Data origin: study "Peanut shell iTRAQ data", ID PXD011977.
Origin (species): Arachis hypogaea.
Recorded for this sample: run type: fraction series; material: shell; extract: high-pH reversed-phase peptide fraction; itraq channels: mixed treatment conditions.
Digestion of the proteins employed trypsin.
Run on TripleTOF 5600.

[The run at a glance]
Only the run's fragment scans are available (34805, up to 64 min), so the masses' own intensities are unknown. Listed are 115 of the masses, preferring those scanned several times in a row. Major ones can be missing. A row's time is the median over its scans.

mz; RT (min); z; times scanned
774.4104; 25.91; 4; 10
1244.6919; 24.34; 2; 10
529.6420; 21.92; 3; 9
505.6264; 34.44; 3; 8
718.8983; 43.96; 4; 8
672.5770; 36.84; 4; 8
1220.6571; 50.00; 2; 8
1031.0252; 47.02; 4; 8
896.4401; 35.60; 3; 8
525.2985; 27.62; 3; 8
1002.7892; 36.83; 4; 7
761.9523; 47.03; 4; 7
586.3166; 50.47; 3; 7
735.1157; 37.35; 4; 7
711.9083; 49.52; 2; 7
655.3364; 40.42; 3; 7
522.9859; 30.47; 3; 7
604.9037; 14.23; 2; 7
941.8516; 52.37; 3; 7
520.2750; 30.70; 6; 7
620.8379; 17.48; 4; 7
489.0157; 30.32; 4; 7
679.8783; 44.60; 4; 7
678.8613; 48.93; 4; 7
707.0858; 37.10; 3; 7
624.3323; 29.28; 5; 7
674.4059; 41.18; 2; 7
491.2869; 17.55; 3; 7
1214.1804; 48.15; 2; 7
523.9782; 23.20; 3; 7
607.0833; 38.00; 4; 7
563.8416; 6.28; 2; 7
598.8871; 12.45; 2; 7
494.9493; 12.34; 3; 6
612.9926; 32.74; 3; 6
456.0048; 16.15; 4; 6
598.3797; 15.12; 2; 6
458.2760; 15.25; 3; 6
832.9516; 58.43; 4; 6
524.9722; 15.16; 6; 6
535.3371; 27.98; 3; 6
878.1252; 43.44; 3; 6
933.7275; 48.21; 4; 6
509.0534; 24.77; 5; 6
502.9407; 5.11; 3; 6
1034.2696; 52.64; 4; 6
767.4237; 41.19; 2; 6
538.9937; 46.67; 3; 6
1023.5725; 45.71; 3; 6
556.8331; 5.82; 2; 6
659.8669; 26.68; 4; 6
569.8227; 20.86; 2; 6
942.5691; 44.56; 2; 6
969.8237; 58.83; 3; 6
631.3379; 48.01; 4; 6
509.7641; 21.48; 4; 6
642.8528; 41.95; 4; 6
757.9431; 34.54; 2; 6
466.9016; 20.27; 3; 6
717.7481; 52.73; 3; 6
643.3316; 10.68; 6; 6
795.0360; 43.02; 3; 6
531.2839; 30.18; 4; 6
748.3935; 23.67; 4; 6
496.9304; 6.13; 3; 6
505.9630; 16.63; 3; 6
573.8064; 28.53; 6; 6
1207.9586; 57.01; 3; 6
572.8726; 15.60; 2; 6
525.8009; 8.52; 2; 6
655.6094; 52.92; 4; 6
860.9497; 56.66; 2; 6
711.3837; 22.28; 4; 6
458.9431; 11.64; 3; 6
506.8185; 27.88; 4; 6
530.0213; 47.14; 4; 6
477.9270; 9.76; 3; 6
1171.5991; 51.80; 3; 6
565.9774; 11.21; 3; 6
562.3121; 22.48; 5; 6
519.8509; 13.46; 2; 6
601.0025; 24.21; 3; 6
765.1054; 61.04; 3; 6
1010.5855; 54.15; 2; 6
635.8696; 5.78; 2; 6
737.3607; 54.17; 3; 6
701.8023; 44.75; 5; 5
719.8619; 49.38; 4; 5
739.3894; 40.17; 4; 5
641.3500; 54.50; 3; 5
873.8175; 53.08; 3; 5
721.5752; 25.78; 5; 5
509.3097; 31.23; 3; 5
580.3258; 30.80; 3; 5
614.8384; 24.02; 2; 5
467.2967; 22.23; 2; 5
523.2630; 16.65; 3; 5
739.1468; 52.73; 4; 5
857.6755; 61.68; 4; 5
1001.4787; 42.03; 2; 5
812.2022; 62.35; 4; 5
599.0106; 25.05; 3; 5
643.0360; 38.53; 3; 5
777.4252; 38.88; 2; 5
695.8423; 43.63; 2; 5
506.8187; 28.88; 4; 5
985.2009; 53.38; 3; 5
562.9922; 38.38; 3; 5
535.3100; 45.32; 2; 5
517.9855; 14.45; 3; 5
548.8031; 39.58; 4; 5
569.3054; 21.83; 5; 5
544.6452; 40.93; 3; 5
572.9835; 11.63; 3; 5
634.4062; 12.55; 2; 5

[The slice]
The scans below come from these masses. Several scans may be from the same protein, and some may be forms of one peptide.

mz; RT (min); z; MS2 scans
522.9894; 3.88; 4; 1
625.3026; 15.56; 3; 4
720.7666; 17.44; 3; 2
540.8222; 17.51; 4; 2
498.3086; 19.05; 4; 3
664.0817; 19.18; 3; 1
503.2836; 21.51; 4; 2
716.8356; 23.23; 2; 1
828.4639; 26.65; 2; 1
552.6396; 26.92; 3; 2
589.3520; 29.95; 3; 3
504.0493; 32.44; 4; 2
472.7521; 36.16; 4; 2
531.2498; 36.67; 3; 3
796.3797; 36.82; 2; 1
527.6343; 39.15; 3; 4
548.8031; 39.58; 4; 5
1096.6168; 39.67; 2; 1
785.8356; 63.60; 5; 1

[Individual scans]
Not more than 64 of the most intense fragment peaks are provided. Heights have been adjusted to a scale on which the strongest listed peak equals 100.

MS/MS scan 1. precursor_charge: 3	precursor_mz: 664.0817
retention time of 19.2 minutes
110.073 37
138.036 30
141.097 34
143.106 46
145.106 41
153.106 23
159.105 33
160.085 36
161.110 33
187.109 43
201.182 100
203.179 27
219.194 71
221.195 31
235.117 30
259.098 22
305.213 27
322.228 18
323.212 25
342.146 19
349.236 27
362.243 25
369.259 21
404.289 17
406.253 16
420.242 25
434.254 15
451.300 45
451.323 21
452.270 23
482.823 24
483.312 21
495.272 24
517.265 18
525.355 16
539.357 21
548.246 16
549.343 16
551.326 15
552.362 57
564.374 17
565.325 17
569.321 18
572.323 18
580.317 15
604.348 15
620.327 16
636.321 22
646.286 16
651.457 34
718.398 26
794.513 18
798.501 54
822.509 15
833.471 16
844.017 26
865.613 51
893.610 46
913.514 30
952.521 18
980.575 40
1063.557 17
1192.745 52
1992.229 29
Peak identities: 305.213: tag ion; 369.259: b1 2+; 451.323: y1; 482.823: b4 2+; 539.357: b5 2+; 552.362: y2; 798.501: y4; 865.613: a3; 893.610: b3; 913.514: y5; 1192.745: b6
Best match: (+304.21)-K(+304.21)GVAIN(+0.98)FVTK(+304.21) [firm]
From: RNA helicase (Ahy_A07g036260, A0A445CFQ1)

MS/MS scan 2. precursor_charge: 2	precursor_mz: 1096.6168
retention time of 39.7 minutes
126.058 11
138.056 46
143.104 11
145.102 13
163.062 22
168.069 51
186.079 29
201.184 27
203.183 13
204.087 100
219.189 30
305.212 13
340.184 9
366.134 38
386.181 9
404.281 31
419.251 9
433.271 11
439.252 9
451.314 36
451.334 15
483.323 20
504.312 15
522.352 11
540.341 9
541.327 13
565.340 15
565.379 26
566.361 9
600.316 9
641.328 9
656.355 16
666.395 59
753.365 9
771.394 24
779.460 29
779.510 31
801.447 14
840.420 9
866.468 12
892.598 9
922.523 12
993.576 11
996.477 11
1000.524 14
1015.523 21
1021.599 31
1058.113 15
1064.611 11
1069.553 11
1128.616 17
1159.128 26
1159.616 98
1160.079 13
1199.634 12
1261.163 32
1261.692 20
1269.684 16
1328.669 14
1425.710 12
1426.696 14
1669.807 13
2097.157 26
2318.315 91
Peak identities: 305.212: tag ion; 404.281: b1; 451.314: y1; 522.352: y2; 541.327: b2; 600.316: b8 2+; 656.355: b3; 753.365: b4-H2O; 771.394: b4; 993.576: y7; 1015.523: b6; 1064.611: y8; 1128.616: b7; 1199.634: b8
Best match: (+304.21)-VHDDMLLAASEALAK(+304.21) [good]
From: Malic enzyme (Ahy_A05g023259, A0A445D2W2)

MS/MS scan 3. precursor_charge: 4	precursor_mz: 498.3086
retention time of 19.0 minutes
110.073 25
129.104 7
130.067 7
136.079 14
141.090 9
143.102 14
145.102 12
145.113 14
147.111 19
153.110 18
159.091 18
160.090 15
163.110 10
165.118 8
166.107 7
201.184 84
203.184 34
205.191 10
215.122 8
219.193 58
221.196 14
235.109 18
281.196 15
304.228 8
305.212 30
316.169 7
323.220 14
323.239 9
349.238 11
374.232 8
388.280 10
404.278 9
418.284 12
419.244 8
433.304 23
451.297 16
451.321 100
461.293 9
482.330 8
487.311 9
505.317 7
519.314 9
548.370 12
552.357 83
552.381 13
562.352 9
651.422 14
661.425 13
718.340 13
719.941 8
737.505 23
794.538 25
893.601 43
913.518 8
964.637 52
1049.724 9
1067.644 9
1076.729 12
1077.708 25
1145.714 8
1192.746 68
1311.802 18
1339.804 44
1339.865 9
Same neutral mass as scan 1, at another charge and at about the same time. The peaks in common include that scan's b3, b6, y1, y2 and y5.
Peak identities: 305.212: tag ion; 433.304: y1-H2O; 451.321: y1; 552.357: y2; 651.422: y3; 719.941: b8 2+; 737.505: b1; 794.538: b2; 893.601: b3; 913.518: y5; 964.637: b4; 1049.724: a5; 1077.708: b5; 1192.746: b6; 1339.804: b7
Best match: (+304.21)-K(+304.21)GVAIN(+0.98)FVTK(+304.21) [firm]
From: RNA helicase (Ahy_A07g036260, A0A445CFQ1)

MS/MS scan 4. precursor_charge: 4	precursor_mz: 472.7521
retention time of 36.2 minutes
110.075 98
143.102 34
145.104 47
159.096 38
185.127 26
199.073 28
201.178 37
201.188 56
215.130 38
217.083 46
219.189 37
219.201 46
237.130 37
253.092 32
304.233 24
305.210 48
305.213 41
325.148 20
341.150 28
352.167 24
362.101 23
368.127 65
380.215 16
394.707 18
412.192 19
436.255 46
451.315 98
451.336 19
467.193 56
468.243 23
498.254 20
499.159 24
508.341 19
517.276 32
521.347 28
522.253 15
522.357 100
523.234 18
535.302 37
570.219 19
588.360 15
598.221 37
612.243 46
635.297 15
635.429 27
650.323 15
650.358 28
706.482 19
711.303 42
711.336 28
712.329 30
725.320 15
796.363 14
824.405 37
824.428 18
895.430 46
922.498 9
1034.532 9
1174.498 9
Peak identities: 237.130: b2; 305.213: tag ion; 352.167: b3; 362.101: internal DDM; 451.315: y1; 467.193: b4; 499.159: internal HDDM; 522.357: y2; 598.221: b5; 635.429: y3; 706.482: y4; 711.303: b6; 824.405: b7; 895.430: b8
Best match: VHDDMLLAASEALAK(+304.21) [firm]
From: Malic enzyme (Ahy_A05g023259, A0A445D2W2)

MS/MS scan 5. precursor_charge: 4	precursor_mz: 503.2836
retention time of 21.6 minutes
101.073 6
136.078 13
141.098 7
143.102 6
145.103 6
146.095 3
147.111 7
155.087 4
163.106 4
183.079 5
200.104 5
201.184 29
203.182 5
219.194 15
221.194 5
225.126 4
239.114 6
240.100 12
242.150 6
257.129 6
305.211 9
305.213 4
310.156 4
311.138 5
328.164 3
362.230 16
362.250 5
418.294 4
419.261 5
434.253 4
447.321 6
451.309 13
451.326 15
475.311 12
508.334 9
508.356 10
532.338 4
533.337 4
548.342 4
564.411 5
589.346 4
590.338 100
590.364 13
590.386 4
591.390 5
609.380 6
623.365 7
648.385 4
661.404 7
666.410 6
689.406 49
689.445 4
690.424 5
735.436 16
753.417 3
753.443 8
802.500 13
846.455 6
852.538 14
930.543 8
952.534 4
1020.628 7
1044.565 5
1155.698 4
Peak identities: 305.211: tag ion; 362.230: b1; 447.321: a2; 451.309: y1; 475.311: b2; 508.334: y2; 590.338: b3; 609.380: y3; 648.385: y4-H2O; 666.410: y4; 689.406: b4; 735.436: y5-H2O; 753.443: y5; 802.500: b5; 930.543: b6; 952.534: y7
Best match: (+304.21)-GLDVIQQAQSGTGK(+304.21) [firm]
From: RNA helicase (Ahy_A07g036260, A0A445CFQ1)

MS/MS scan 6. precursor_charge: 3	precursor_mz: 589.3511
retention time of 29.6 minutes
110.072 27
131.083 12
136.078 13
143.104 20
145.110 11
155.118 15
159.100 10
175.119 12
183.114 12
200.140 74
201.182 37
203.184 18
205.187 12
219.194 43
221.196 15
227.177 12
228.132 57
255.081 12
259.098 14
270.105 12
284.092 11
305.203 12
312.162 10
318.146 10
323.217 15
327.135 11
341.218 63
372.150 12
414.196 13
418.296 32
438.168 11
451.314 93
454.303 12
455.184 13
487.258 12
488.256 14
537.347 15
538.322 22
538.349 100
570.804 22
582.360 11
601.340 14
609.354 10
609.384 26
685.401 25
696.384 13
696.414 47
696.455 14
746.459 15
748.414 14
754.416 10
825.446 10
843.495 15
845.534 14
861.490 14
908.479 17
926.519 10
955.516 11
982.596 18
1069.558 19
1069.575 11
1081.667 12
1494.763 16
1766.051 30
Peak identities: 110.072: imm(H); 175.119: y1; 312.162: y3-NH3; 418.296: b1; 487.258: y5; 685.401: y7; 746.459: b5; 845.534: b6; 982.596: b7; 1081.667: b8; 1766.051: precursor
Best match: (+304.21)-ILASGVHVVVGTPGR [good]
From: RNA helicase (Ahy_A07g036260, A0A445CFQ1)

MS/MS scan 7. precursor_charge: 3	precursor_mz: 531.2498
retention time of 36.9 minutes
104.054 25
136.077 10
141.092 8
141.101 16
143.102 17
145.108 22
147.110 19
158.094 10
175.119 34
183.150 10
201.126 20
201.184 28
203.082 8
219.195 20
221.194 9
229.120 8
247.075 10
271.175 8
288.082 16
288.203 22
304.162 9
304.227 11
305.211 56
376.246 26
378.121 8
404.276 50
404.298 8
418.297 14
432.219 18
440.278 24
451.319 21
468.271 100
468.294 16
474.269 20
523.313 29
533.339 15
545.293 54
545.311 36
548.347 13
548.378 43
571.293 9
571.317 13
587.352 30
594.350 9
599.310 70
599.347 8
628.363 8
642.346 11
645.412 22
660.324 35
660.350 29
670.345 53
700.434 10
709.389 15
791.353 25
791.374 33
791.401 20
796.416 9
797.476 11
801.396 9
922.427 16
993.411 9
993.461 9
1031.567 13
Peak identities: 104.054: imm(M); 136.077: imm(Y); 158.094: y1-NH3; 175.119: y1; 304.162: y2; 305.211: tag ion; 432.219: y3; 440.278: a1; 468.271: b1; 545.311: y4; 571.317: a2; 599.310: b2; 642.346: a3; 660.324: y5; 670.345: b3; 791.374: y6; 801.396: b4; 922.427: y7; 993.461: y8
Best match: (+304.21)-YMAMMDLQER [firm]
From: a variant or close relative of Malic enzyme (Ahy_A05g023259, A0A445D2W2)
Probable second peptide in the scan: (+304.21)-AFADSPIIGEIR, charge 3, m/z 531.63; its peaks: 288.203: y2; 474.269: y4; 587.352: y5; 700.434: y6; 709.389: b4; 796.416: b5

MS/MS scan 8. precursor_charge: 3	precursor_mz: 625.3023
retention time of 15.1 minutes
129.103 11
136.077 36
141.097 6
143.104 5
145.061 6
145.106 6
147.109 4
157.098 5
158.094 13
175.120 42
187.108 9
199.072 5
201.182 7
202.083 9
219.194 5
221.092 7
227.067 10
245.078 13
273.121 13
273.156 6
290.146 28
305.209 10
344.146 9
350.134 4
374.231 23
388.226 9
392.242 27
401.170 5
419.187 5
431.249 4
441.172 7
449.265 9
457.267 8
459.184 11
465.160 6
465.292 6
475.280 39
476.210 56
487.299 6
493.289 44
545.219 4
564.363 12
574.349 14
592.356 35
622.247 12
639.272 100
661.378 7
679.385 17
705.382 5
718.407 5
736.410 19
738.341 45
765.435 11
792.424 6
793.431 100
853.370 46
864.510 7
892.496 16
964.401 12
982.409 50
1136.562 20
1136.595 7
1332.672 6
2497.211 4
Peak identities: 129.103: internal GV-CO; 136.077: imm(Y); 145.061: internal SG; 157.098: internal GV; 158.094: y1-NH3; 175.120: y1; 187.108: internal VS; 202.083: internal SGG; 221.092: internal YG; 227.067: internal ED-H2O; 245.078: internal ED; 273.121: y2-NH3; 290.146: y2; 305.209: tag ion; 344.146: internal VED; 350.134: internal YGE; 392.242: b1; 401.170: y3-H2O; 419.187: y3; 459.184: y4-NH3; 465.160: internal YGED; 465.292: a2; 475.280: b2-H2O; 476.210: y4; 493.289: b2; 564.363: a3; 574.349: b3-H2O; 592.356: b3; 622.247: y5-NH3; 639.272: y5; 661.378: b4-H2O; 679.385: b4; 718.407: b5-H2O; 736.410: b5; 738.341: y6; 765.435: a6; 793.431: b6; 853.370: y7; 864.510: a7; 892.496: b7; 964.401: y8-H2O; 982.409: y8; 1136.562: b9
Best match: (+304.21)-STVSGGVEDVYGEDR [firm]
From: Malic enzyme (Ahy_A05g023259, A0A445D2W2)

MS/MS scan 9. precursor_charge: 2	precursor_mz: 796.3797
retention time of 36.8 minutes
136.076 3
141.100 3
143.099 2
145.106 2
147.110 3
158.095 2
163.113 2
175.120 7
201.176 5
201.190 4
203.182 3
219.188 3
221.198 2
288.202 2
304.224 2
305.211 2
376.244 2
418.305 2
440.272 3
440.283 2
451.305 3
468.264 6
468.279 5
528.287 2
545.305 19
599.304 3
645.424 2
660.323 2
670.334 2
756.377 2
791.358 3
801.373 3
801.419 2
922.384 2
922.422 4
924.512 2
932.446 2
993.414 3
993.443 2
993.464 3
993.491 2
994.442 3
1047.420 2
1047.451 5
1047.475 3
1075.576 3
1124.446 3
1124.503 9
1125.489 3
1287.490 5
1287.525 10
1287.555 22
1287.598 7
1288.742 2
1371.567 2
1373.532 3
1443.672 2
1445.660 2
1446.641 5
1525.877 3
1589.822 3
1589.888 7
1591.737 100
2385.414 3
Same neutral mass as scan 7, in a different charge state and at about the same time. The peaks in common include scan 7's b1, y1, y4, y5, y6, y7 and y8.
Peak identities: 136.076: imm(Y); 158.095: y1-NH3; 175.120: y1; 305.211: tag ion; 440.283: a1; 468.279: b1; 528.287: y4-NH3; 545.305: y4; 660.323: y5; 791.358: y6; 922.422: y7; 932.446: b5; 993.443: y8; 1047.451: b6; 1124.503: y9
Best match: (+304.21)-YMAMMDLQER [firm]
From: a variant or close relative of Malic enzyme (Ahy_A05g023259, A0A445D2W2)

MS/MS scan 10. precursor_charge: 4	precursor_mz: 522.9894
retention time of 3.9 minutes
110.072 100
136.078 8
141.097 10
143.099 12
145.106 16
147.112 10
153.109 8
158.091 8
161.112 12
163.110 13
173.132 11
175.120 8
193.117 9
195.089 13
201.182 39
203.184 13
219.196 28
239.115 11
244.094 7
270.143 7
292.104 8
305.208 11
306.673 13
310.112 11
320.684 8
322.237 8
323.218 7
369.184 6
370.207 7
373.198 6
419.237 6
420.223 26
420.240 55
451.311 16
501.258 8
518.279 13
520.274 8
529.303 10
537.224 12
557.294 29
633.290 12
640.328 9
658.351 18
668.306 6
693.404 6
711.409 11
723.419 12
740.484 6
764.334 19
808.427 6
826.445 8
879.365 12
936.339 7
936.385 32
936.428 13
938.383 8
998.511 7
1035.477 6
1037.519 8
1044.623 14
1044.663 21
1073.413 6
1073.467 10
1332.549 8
Peak identities: 110.072: imm(H); 158.091: y1-NH3; 175.120: y1; 195.089: internal HG; 239.115: internal HT; 244.094: internal DQ; 270.143: b2-H2O 2+; 310.112: internal HGD; 370.207: b4-H2O 2+; 420.240: b1; 529.303: a2; 537.224: y9 2+; 557.294: b2; 633.290: y5; 640.328: b3-H2O; 658.351: b3; 764.334: y6; 826.445: b5-H2O; 879.365: y7; 936.385: y8; 998.511: b7-H2O; 1332.549: y12
Best match: (+304.21)-DHTVSATHGDMDQNTR [firm]
From: RNA helicase (Ahy_A07g036260, A0A445CFQ1)

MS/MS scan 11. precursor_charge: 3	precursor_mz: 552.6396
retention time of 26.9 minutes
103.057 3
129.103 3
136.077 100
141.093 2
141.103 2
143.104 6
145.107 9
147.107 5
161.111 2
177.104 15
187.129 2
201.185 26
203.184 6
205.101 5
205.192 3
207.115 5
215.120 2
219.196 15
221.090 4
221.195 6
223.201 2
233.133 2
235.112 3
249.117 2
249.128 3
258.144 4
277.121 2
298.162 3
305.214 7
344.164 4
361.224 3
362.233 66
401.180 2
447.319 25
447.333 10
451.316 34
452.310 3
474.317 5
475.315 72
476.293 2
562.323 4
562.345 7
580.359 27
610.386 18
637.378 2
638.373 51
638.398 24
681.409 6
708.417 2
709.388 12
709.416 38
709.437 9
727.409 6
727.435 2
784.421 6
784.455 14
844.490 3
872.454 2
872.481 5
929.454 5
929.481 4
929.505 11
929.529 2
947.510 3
Peak identities: 136.077: imm(Y); 221.090: internal YG; 305.214: tag ion; 362.233: b1; 447.319: a2; 451.316: y1; 475.315: b2; 562.345: y2-H2O; 580.359: y2; 610.386: a3; 638.373: b3; 709.416: b4; 727.435: y3; 784.455: y4; 844.490: a5; 872.481: b5; 929.505: b6; 947.510: y5
Best match: (+304.21)-GIYAYGFEK(+304.21) [firm]
From: RNA helicase (Ahy_A07g036260, A0A445CFQ1)

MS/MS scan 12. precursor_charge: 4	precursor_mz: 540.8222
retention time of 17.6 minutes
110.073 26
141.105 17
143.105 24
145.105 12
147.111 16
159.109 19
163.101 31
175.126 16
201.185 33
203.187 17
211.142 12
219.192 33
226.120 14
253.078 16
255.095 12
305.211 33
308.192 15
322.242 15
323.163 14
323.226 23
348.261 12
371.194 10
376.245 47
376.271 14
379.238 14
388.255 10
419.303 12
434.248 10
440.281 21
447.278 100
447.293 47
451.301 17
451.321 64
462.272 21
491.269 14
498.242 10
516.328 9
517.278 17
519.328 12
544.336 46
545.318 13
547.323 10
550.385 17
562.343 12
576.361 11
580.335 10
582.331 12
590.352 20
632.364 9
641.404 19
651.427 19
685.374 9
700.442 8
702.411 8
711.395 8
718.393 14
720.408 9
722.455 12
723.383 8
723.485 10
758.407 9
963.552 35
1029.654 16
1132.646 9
Peak identities: 305.211: tag ion; 348.261: a1; 376.245: b1; 447.293: b2; 451.321: y1; 517.278: internal PPPPQ; 544.336: b3; 547.323: internal PAPPLA; 550.385: y2; 641.404: b4; 651.427: y3; 963.552: b7; 1029.654: y7
Best match: (+304.21)-AAPPPPQPAPPLATVK(+304.21) [firm]
From: PB1 domain-containing protein (Ahy_A03g011791, A0A445DRR8)

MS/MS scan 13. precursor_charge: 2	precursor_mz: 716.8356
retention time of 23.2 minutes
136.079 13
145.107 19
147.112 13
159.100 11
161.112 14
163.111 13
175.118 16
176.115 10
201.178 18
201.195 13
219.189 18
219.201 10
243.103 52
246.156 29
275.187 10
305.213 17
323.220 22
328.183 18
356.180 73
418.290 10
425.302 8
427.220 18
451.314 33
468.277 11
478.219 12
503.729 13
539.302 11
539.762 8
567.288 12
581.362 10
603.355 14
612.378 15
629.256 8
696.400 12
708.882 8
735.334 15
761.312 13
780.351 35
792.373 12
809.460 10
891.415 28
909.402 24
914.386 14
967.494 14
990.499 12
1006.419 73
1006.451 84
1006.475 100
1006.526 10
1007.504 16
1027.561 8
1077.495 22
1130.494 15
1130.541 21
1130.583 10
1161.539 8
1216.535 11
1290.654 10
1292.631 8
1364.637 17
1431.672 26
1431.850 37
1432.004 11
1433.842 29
Peak identities: 175.118: y1; 246.156: y2; 328.183: a3; 356.180: b3; 427.220: b4; 503.729: y9 2+; 780.351: y7; 909.402: y8; 1006.451: y9; 1077.495: y10
Best match: (+42.01)-AELAPEGSQFDAR [firm]
From: a variant or close relative of RNA helicase (Ahy_A07g036260, A0A445CFQ1)

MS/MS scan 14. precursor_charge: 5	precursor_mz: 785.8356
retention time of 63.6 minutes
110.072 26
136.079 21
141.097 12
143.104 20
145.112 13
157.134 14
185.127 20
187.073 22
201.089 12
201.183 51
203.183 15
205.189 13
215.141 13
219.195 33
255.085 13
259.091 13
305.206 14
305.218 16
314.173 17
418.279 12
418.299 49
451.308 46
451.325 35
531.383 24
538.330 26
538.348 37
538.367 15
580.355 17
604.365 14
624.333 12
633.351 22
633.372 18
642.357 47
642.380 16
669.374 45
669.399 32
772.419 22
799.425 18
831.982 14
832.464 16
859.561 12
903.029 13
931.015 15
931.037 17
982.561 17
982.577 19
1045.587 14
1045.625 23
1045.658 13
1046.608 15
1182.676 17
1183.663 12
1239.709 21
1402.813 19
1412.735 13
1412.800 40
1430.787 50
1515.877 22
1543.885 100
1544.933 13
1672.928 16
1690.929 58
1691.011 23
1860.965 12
Peak identities: 110.072: imm(H); 187.073: internal AD; 201.089: internal EA; 215.141: internal TL; 314.173: internal IAE; 418.299: b1; 451.325: y1; 531.383: b2; 538.348: y2; 633.351: b10-H2O 2+; 642.357: b10 2+; 669.374: y9 2+; 669.399: y3; 831.982: y13-NH3 2+; 859.561: b6; 931.037: b15 2+; 982.561: y6; 1045.625: b8; 1182.676: b9; 1402.813: a11; 1412.800: b11-H2O; 1430.787: b11; 1543.885: b12; 1672.928: b13-H2O; 1690.929: b13
Best match: (+304.21)-LIGGTLADHTFLFLGAGEAGTGIAELIALEMSK(+304.21) [good]
From: Malic enzyme (Ahy_A05g023259, A0A445D2W2)

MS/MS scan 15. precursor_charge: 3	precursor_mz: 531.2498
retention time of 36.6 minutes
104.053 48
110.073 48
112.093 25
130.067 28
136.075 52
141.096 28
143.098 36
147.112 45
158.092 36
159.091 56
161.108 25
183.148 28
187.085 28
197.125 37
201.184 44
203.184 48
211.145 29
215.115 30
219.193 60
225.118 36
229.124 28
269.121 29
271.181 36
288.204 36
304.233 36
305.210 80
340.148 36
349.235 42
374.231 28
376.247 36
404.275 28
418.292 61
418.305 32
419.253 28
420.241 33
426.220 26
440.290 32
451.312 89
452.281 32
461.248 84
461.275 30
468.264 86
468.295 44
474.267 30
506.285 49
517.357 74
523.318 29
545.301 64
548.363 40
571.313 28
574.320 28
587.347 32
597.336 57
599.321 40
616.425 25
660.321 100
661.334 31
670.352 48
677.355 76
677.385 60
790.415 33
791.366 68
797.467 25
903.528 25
The same precursor as scan 7 and at about the same time. The peaks in common include scan 7's b2, b3, y4, y5 and y6.
Peak identities: 104.053: imm(M); 136.075: imm(Y); 158.092: y1-NH3; 305.210: tag ion; 545.301: y4; 571.313: a2; 599.321: b2; 660.321: y5; 670.352: b3; 791.366: y6
Best match: (+304.21)-YMAMMDLQER [firm]
From: a variant or close relative of Malic enzyme (Ahy_A05g023259, A0A445D2W2)

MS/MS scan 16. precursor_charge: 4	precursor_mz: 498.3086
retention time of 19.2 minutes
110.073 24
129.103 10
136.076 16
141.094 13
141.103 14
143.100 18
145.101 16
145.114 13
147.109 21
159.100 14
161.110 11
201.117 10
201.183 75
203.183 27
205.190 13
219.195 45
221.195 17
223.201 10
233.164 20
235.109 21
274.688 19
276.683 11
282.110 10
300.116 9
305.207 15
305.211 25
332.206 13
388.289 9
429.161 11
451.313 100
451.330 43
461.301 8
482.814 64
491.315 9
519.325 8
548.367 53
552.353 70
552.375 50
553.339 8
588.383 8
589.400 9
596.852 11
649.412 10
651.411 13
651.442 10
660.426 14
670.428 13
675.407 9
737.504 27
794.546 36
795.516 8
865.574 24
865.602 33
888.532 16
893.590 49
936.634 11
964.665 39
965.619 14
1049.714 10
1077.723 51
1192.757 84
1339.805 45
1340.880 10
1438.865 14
The same precursor as scan 3 and at about the same time. Recurring here: scan 3's b1, b2, b3, b5, b6, b7 and y1.
Peak identities: 276.683: y2 2+; 305.211: tag ion; 451.313: y1; 482.814: b4 2+; 552.375: y2; 651.442: y3; 737.504: b1; 794.546: b2; 865.602: a3; 893.590: b3; 1049.714: a5; 1077.723: b5; 1192.757: b6; 1339.805: b7; 1438.865: b8
Best match: (+304.21)-K(+304.21)GVAIN(+0.98)FVTK(+304.21) [good]
From: RNA helicase (Ahy_A07g036260, A0A445CFQ1)

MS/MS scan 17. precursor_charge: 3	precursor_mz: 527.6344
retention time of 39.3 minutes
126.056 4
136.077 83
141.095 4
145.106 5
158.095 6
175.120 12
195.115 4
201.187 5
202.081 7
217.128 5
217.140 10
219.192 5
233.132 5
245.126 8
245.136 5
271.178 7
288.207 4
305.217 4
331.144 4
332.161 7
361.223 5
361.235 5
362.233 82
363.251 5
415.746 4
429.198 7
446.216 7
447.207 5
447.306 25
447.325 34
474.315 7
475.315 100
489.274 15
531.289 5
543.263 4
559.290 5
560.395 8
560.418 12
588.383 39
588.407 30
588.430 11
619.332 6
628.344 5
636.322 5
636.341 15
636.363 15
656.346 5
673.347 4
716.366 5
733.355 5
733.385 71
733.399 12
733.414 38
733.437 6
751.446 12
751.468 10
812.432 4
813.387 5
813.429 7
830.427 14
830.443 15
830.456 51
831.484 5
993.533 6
Peak identities: 136.077: imm(Y); 158.095: y1-NH3; 175.120: y1; 195.115: internal PP; 202.081: internal SN; 271.178: y2-NH3; 288.207: y2; 332.161: internal PFS; 362.233: b1; 447.325: a2; 475.315: b2; 489.274: y4; 559.290: internal PFSNI; 560.418: a3; 588.407: b3; 636.341: y5; 656.346: internal PPFSNI; 716.366: y6-NH3; 733.399: y6; 751.468: b4; 812.432: y7-H2O; 813.429: y7-NH3; 830.456: y7; 993.533: y8
Best match: (+304.21)-GLIYPPFSNIR [firm]
From: Malic enzyme (Ahy_A05g023259, A0A445D2W2)

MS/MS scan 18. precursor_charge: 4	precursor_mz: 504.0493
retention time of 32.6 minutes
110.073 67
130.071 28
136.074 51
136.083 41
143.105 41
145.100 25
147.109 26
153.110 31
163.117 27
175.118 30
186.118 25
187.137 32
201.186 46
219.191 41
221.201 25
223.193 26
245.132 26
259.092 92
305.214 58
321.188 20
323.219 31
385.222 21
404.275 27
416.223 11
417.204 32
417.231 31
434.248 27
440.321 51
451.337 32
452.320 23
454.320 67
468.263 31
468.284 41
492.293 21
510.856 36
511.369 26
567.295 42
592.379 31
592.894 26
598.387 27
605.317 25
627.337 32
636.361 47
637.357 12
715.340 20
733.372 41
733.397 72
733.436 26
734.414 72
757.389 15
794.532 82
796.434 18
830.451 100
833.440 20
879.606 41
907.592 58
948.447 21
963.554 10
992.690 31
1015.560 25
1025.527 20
Relative to scan 17, this peptide measures about 432.29 Da heavier. The peaks in common include that scan's y1, y6 and y7. Moved by the same mass: that scan's b1 to 794.532 (b2 here).
Peak identities: 136.074: imm(Y); 175.118: y1; 305.214: tag ion; 385.222: y3-NH3; 454.320: b3 2+; 510.856: b4 2+; 592.379: b5 2+; 733.397: y6; 794.532: b2; 830.451: y7; 879.606: a3
Best match: (+304.21)-K(+304.21)GLIYPPFSNIR [fair]
From: Malic enzyme (Ahy_A05g023259, A0A445D2W2), if the peptide is right

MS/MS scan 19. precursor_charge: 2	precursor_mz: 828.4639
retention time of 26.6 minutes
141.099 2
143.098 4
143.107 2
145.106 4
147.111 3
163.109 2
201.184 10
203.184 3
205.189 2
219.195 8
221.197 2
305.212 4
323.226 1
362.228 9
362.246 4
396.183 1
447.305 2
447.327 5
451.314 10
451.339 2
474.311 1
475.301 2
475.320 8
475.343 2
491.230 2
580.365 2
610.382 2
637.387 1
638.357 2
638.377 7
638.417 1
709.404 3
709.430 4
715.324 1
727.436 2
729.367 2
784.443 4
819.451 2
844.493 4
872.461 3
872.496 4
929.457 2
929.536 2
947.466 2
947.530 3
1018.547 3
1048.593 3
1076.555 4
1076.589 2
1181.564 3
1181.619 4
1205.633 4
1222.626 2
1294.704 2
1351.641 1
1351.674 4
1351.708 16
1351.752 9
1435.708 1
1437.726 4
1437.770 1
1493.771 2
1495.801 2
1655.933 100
Same neutral mass as scan 11, in a different charge state and at about the same time. Shared peaks include scan 11's b3, b4, b5, y1, y2, y3, y4 and y5.
Peak identities: 305.212: tag ion; 362.228: b1; 447.327: a2; 451.314: y1; 475.320: b2; 580.365: y2; 610.382: a3; 638.377: b3; 709.430: b4; 727.436: y3; 784.443: y4; 819.451: precursor-H2O 2+; 844.493: a5; 872.496: b5; 947.530: y5; 1018.547: y6; 1076.555: b7; 1181.619: y7; 1205.633: b8; 1294.704: y8; 1655.933: precursor
Best match: (+304.21)-GIYAYGFEK(+304.21) [firm]
From: RNA helicase (Ahy_A07g036260, A0A445CFQ1)

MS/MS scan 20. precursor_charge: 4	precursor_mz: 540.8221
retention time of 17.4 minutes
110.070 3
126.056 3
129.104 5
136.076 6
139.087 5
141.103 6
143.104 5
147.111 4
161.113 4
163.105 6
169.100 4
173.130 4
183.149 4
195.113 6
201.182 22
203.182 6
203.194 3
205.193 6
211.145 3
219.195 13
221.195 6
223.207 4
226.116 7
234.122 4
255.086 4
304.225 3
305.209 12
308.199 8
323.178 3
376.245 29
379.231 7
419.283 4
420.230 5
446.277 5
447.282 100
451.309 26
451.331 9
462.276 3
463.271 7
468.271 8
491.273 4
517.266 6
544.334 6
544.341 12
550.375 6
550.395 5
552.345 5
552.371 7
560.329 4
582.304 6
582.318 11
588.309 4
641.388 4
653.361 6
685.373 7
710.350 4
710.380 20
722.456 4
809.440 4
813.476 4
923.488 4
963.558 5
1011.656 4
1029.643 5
The same precursor as scan 12 and at about the same time. Recurring here: that scan's b1, b2, b3, b7, y1, y2 and y7.
Peak identities: 305.209: tag ion; 376.245: b1; 379.231: internal APPL; 419.283: a2; 447.282: b2; 451.309: y1; 544.341: b3; 550.395: y2; 588.309: internal PPPQPA; 641.388: b4; 722.456: y4; 963.558: b7; 1011.656: y7-H2O; 1029.643: y7
Best match: (+304.21)-AAPPPPQPAPPLATVK(+304.21) [good]
From: PB1 domain-containing protein (Ahy_A03g011791, A0A445DRR8)

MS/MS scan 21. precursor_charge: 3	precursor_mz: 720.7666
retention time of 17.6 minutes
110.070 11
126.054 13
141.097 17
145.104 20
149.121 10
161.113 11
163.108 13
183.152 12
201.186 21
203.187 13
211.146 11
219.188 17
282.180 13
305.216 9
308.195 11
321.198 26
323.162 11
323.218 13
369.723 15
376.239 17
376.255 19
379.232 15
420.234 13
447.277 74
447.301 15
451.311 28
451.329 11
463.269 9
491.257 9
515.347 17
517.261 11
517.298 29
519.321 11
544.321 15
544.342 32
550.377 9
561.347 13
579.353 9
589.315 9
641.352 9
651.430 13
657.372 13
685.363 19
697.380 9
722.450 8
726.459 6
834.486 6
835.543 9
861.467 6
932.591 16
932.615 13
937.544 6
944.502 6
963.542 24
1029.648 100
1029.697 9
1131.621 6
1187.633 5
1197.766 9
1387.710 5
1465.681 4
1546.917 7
Same neutral mass as scan 12, in a different charge state and at about the same time. Recurring here: that scan's b1, b3, b7, y1, y2, y3 and y7.
Peak identities: 282.180: internal PLA; 308.195: internal PPL; 376.255: b1; 379.232: internal APPL; 447.277: b2; 451.311: y1; 491.257: internal PPQPA; 544.342: b3; 550.377: y2; 651.430: y3; 835.543: y5; 932.615: y6; 963.542: b7; 1029.648: y7; 1131.621: b9; 1197.766: y9
Best match: (+304.21)-AAPPPPQPAPPLATVK(+304.21) [firm]
From: PB1 domain-containing protein (Ahy_A03g011791, A0A445DRR8)

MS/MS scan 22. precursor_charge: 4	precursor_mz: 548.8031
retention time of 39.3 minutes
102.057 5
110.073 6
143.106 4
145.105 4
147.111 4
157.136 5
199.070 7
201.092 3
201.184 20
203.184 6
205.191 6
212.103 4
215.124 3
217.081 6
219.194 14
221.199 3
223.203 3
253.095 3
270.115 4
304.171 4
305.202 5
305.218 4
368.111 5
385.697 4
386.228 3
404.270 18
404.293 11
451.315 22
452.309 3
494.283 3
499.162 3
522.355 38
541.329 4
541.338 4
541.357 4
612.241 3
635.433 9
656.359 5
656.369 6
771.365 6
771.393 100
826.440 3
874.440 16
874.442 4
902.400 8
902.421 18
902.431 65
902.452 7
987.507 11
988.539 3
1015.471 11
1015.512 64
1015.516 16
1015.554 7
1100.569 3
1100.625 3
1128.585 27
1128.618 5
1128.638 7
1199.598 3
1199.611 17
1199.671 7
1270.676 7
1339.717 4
The same neutral mass as scan 2, in a different charge state and at about the same time. The peaks in common include scan 2's b2, b3, b4, b6, y1 and y2.
Peak identities: 110.073: imm(H); 199.070: internal SE-H2O; 217.081: internal SE; 451.315: y1; 499.162: internal HDDM; 522.355: y2; 541.338: b2; 635.433: y3; 656.369: b3; 771.393: b4; 826.440: y13 2+; 874.440: a5; 902.431: b5; 1015.516: b6; 1270.676: b9
Best match: (+304.21)-VHDDMLLAASEALAK(+304.21) [firm]
From: Malic enzyme (Ahy_A05g023259, A0A445D2W2)

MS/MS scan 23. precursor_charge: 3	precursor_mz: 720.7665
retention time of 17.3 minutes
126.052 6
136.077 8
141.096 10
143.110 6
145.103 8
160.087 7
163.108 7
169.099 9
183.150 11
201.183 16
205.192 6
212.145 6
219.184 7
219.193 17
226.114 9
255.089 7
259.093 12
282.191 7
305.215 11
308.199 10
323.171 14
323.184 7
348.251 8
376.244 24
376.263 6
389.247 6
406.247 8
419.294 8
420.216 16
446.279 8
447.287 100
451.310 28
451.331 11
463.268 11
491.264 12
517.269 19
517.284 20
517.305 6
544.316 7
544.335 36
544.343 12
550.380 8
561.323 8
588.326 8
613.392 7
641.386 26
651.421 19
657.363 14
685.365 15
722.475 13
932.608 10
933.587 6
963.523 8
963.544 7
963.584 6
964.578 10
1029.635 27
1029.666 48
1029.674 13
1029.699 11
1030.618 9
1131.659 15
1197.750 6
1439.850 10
Same precursor as scan 21 and at about the same time. Recurring here: scan 21's b2, b3, b7, y1, y2, y6, y7 and y9.
Peak identities: 305.215: tag ion; 308.199: internal PPL; 323.171: internal PPQ; 348.251: a1; 376.244: b1; 419.294: a2; 447.287: b2; 451.310: y1; 491.264: internal PPQPA; 544.343: b3; 550.380: y2; 641.386: b4; 722.475: y4; 932.608: y6; 963.544: b7; 1029.666: y7; 1131.659: b9; 1197.750: y9
Best match: (+304.21)-AAPPPPQPAPPLATVK(+304.21) [firm]
From: PB1 domain-containing protein (Ahy_A03g011791, A0A445DRR8)

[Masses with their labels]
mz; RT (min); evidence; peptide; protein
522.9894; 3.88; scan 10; (+304.21)-DHTVSATHGDMDQNTR; RNA helicase (A0A445CFQ1)
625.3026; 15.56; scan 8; (+304.21)-STVSGGVEDVYGEDR; Malic enzyme (A0A445D2W2)
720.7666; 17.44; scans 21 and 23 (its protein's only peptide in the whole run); (+304.21)-AAPPPPQPAPPLATVK(+304.21); PB1 domain-containing protein (A0A445DRR8) (rests on one peptide)
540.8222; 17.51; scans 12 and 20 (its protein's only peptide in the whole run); (+304.21)-AAPPPPQPAPPLATVK(+304.21); PB1 domain-containing protein (A0A445DRR8) (rests on one peptide)
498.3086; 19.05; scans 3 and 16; (+304.21)-K(+304.21)GVAIN(+0.98)FVTK(+304.21); RNA helicase (A0A445CFQ1)
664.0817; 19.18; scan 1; (+304.21)-K(+304.21)GVAIN(+0.98)FVTK(+304.21); RNA helicase (A0A445CFQ1)
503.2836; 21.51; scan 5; (+304.21)-GLDVIQQAQSGTGK(+304.21); RNA helicase (A0A445CFQ1)
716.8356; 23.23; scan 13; (+42.01)-AELAPEGSQFDAR; a variant or close relative of RNA helicase (A0A445CFQ1)
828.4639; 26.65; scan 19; (+304.21)-GIYAYGFEK(+304.21); RNA helicase (A0A445CFQ1)
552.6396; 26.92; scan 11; (+304.21)-GIYAYGFEK(+304.21); RNA helicase (A0A445CFQ1)
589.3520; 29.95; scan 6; (+304.21)-ILASGVHVVVGTPGR; RNA helicase (A0A445CFQ1)
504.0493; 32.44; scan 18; (+304.21)-K(+304.21)GLIYPPFSNIR (uncertain); Malic enzyme (A0A445D2W2), if the peptide is right
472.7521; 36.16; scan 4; VHDDMLLAASEALAK(+304.21); Malic enzyme (A0A445D2W2)
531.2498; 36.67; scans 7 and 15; (+304.21)-YMAMMDLQER; a variant or close relative of Malic enzyme (A0A445D2W2)
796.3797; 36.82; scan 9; (+304.21)-YMAMMDLQER; a variant or close relative of Malic enzyme (A0A445D2W2)
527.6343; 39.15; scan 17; (+304.21)-GLIYPPFSNIR; Malic enzyme (A0A445D2W2)
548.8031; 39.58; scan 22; (+304.21)-VHDDMLLAASEALAK(+304.21); Malic enzyme (A0A445D2W2)
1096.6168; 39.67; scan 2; (+304.21)-VHDDMLLAASEALAK(+304.21); Malic enzyme (A0A445D2W2)
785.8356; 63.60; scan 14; (+304.21)-LIGGTLADHTFLFLGAGEAGTGIAELIALEMSK(+304.21); Malic enzyme (A0A445D2W2)

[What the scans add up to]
- Scans 1, 3, 5, 6, 10, 11, 13, 16 and 19: 6 peptides of RNA helicase (Ahy_A07g036260, A0A445CFQ1) or of its close relatives.
- Scans 2, 4, 7, 8, 9, 14, 15, 17 and 22: 5 peptides of Malic enzyme (Ahy_A05g023259, A0A445D2W2) or of its close relatives. Scan 18 may belong here too.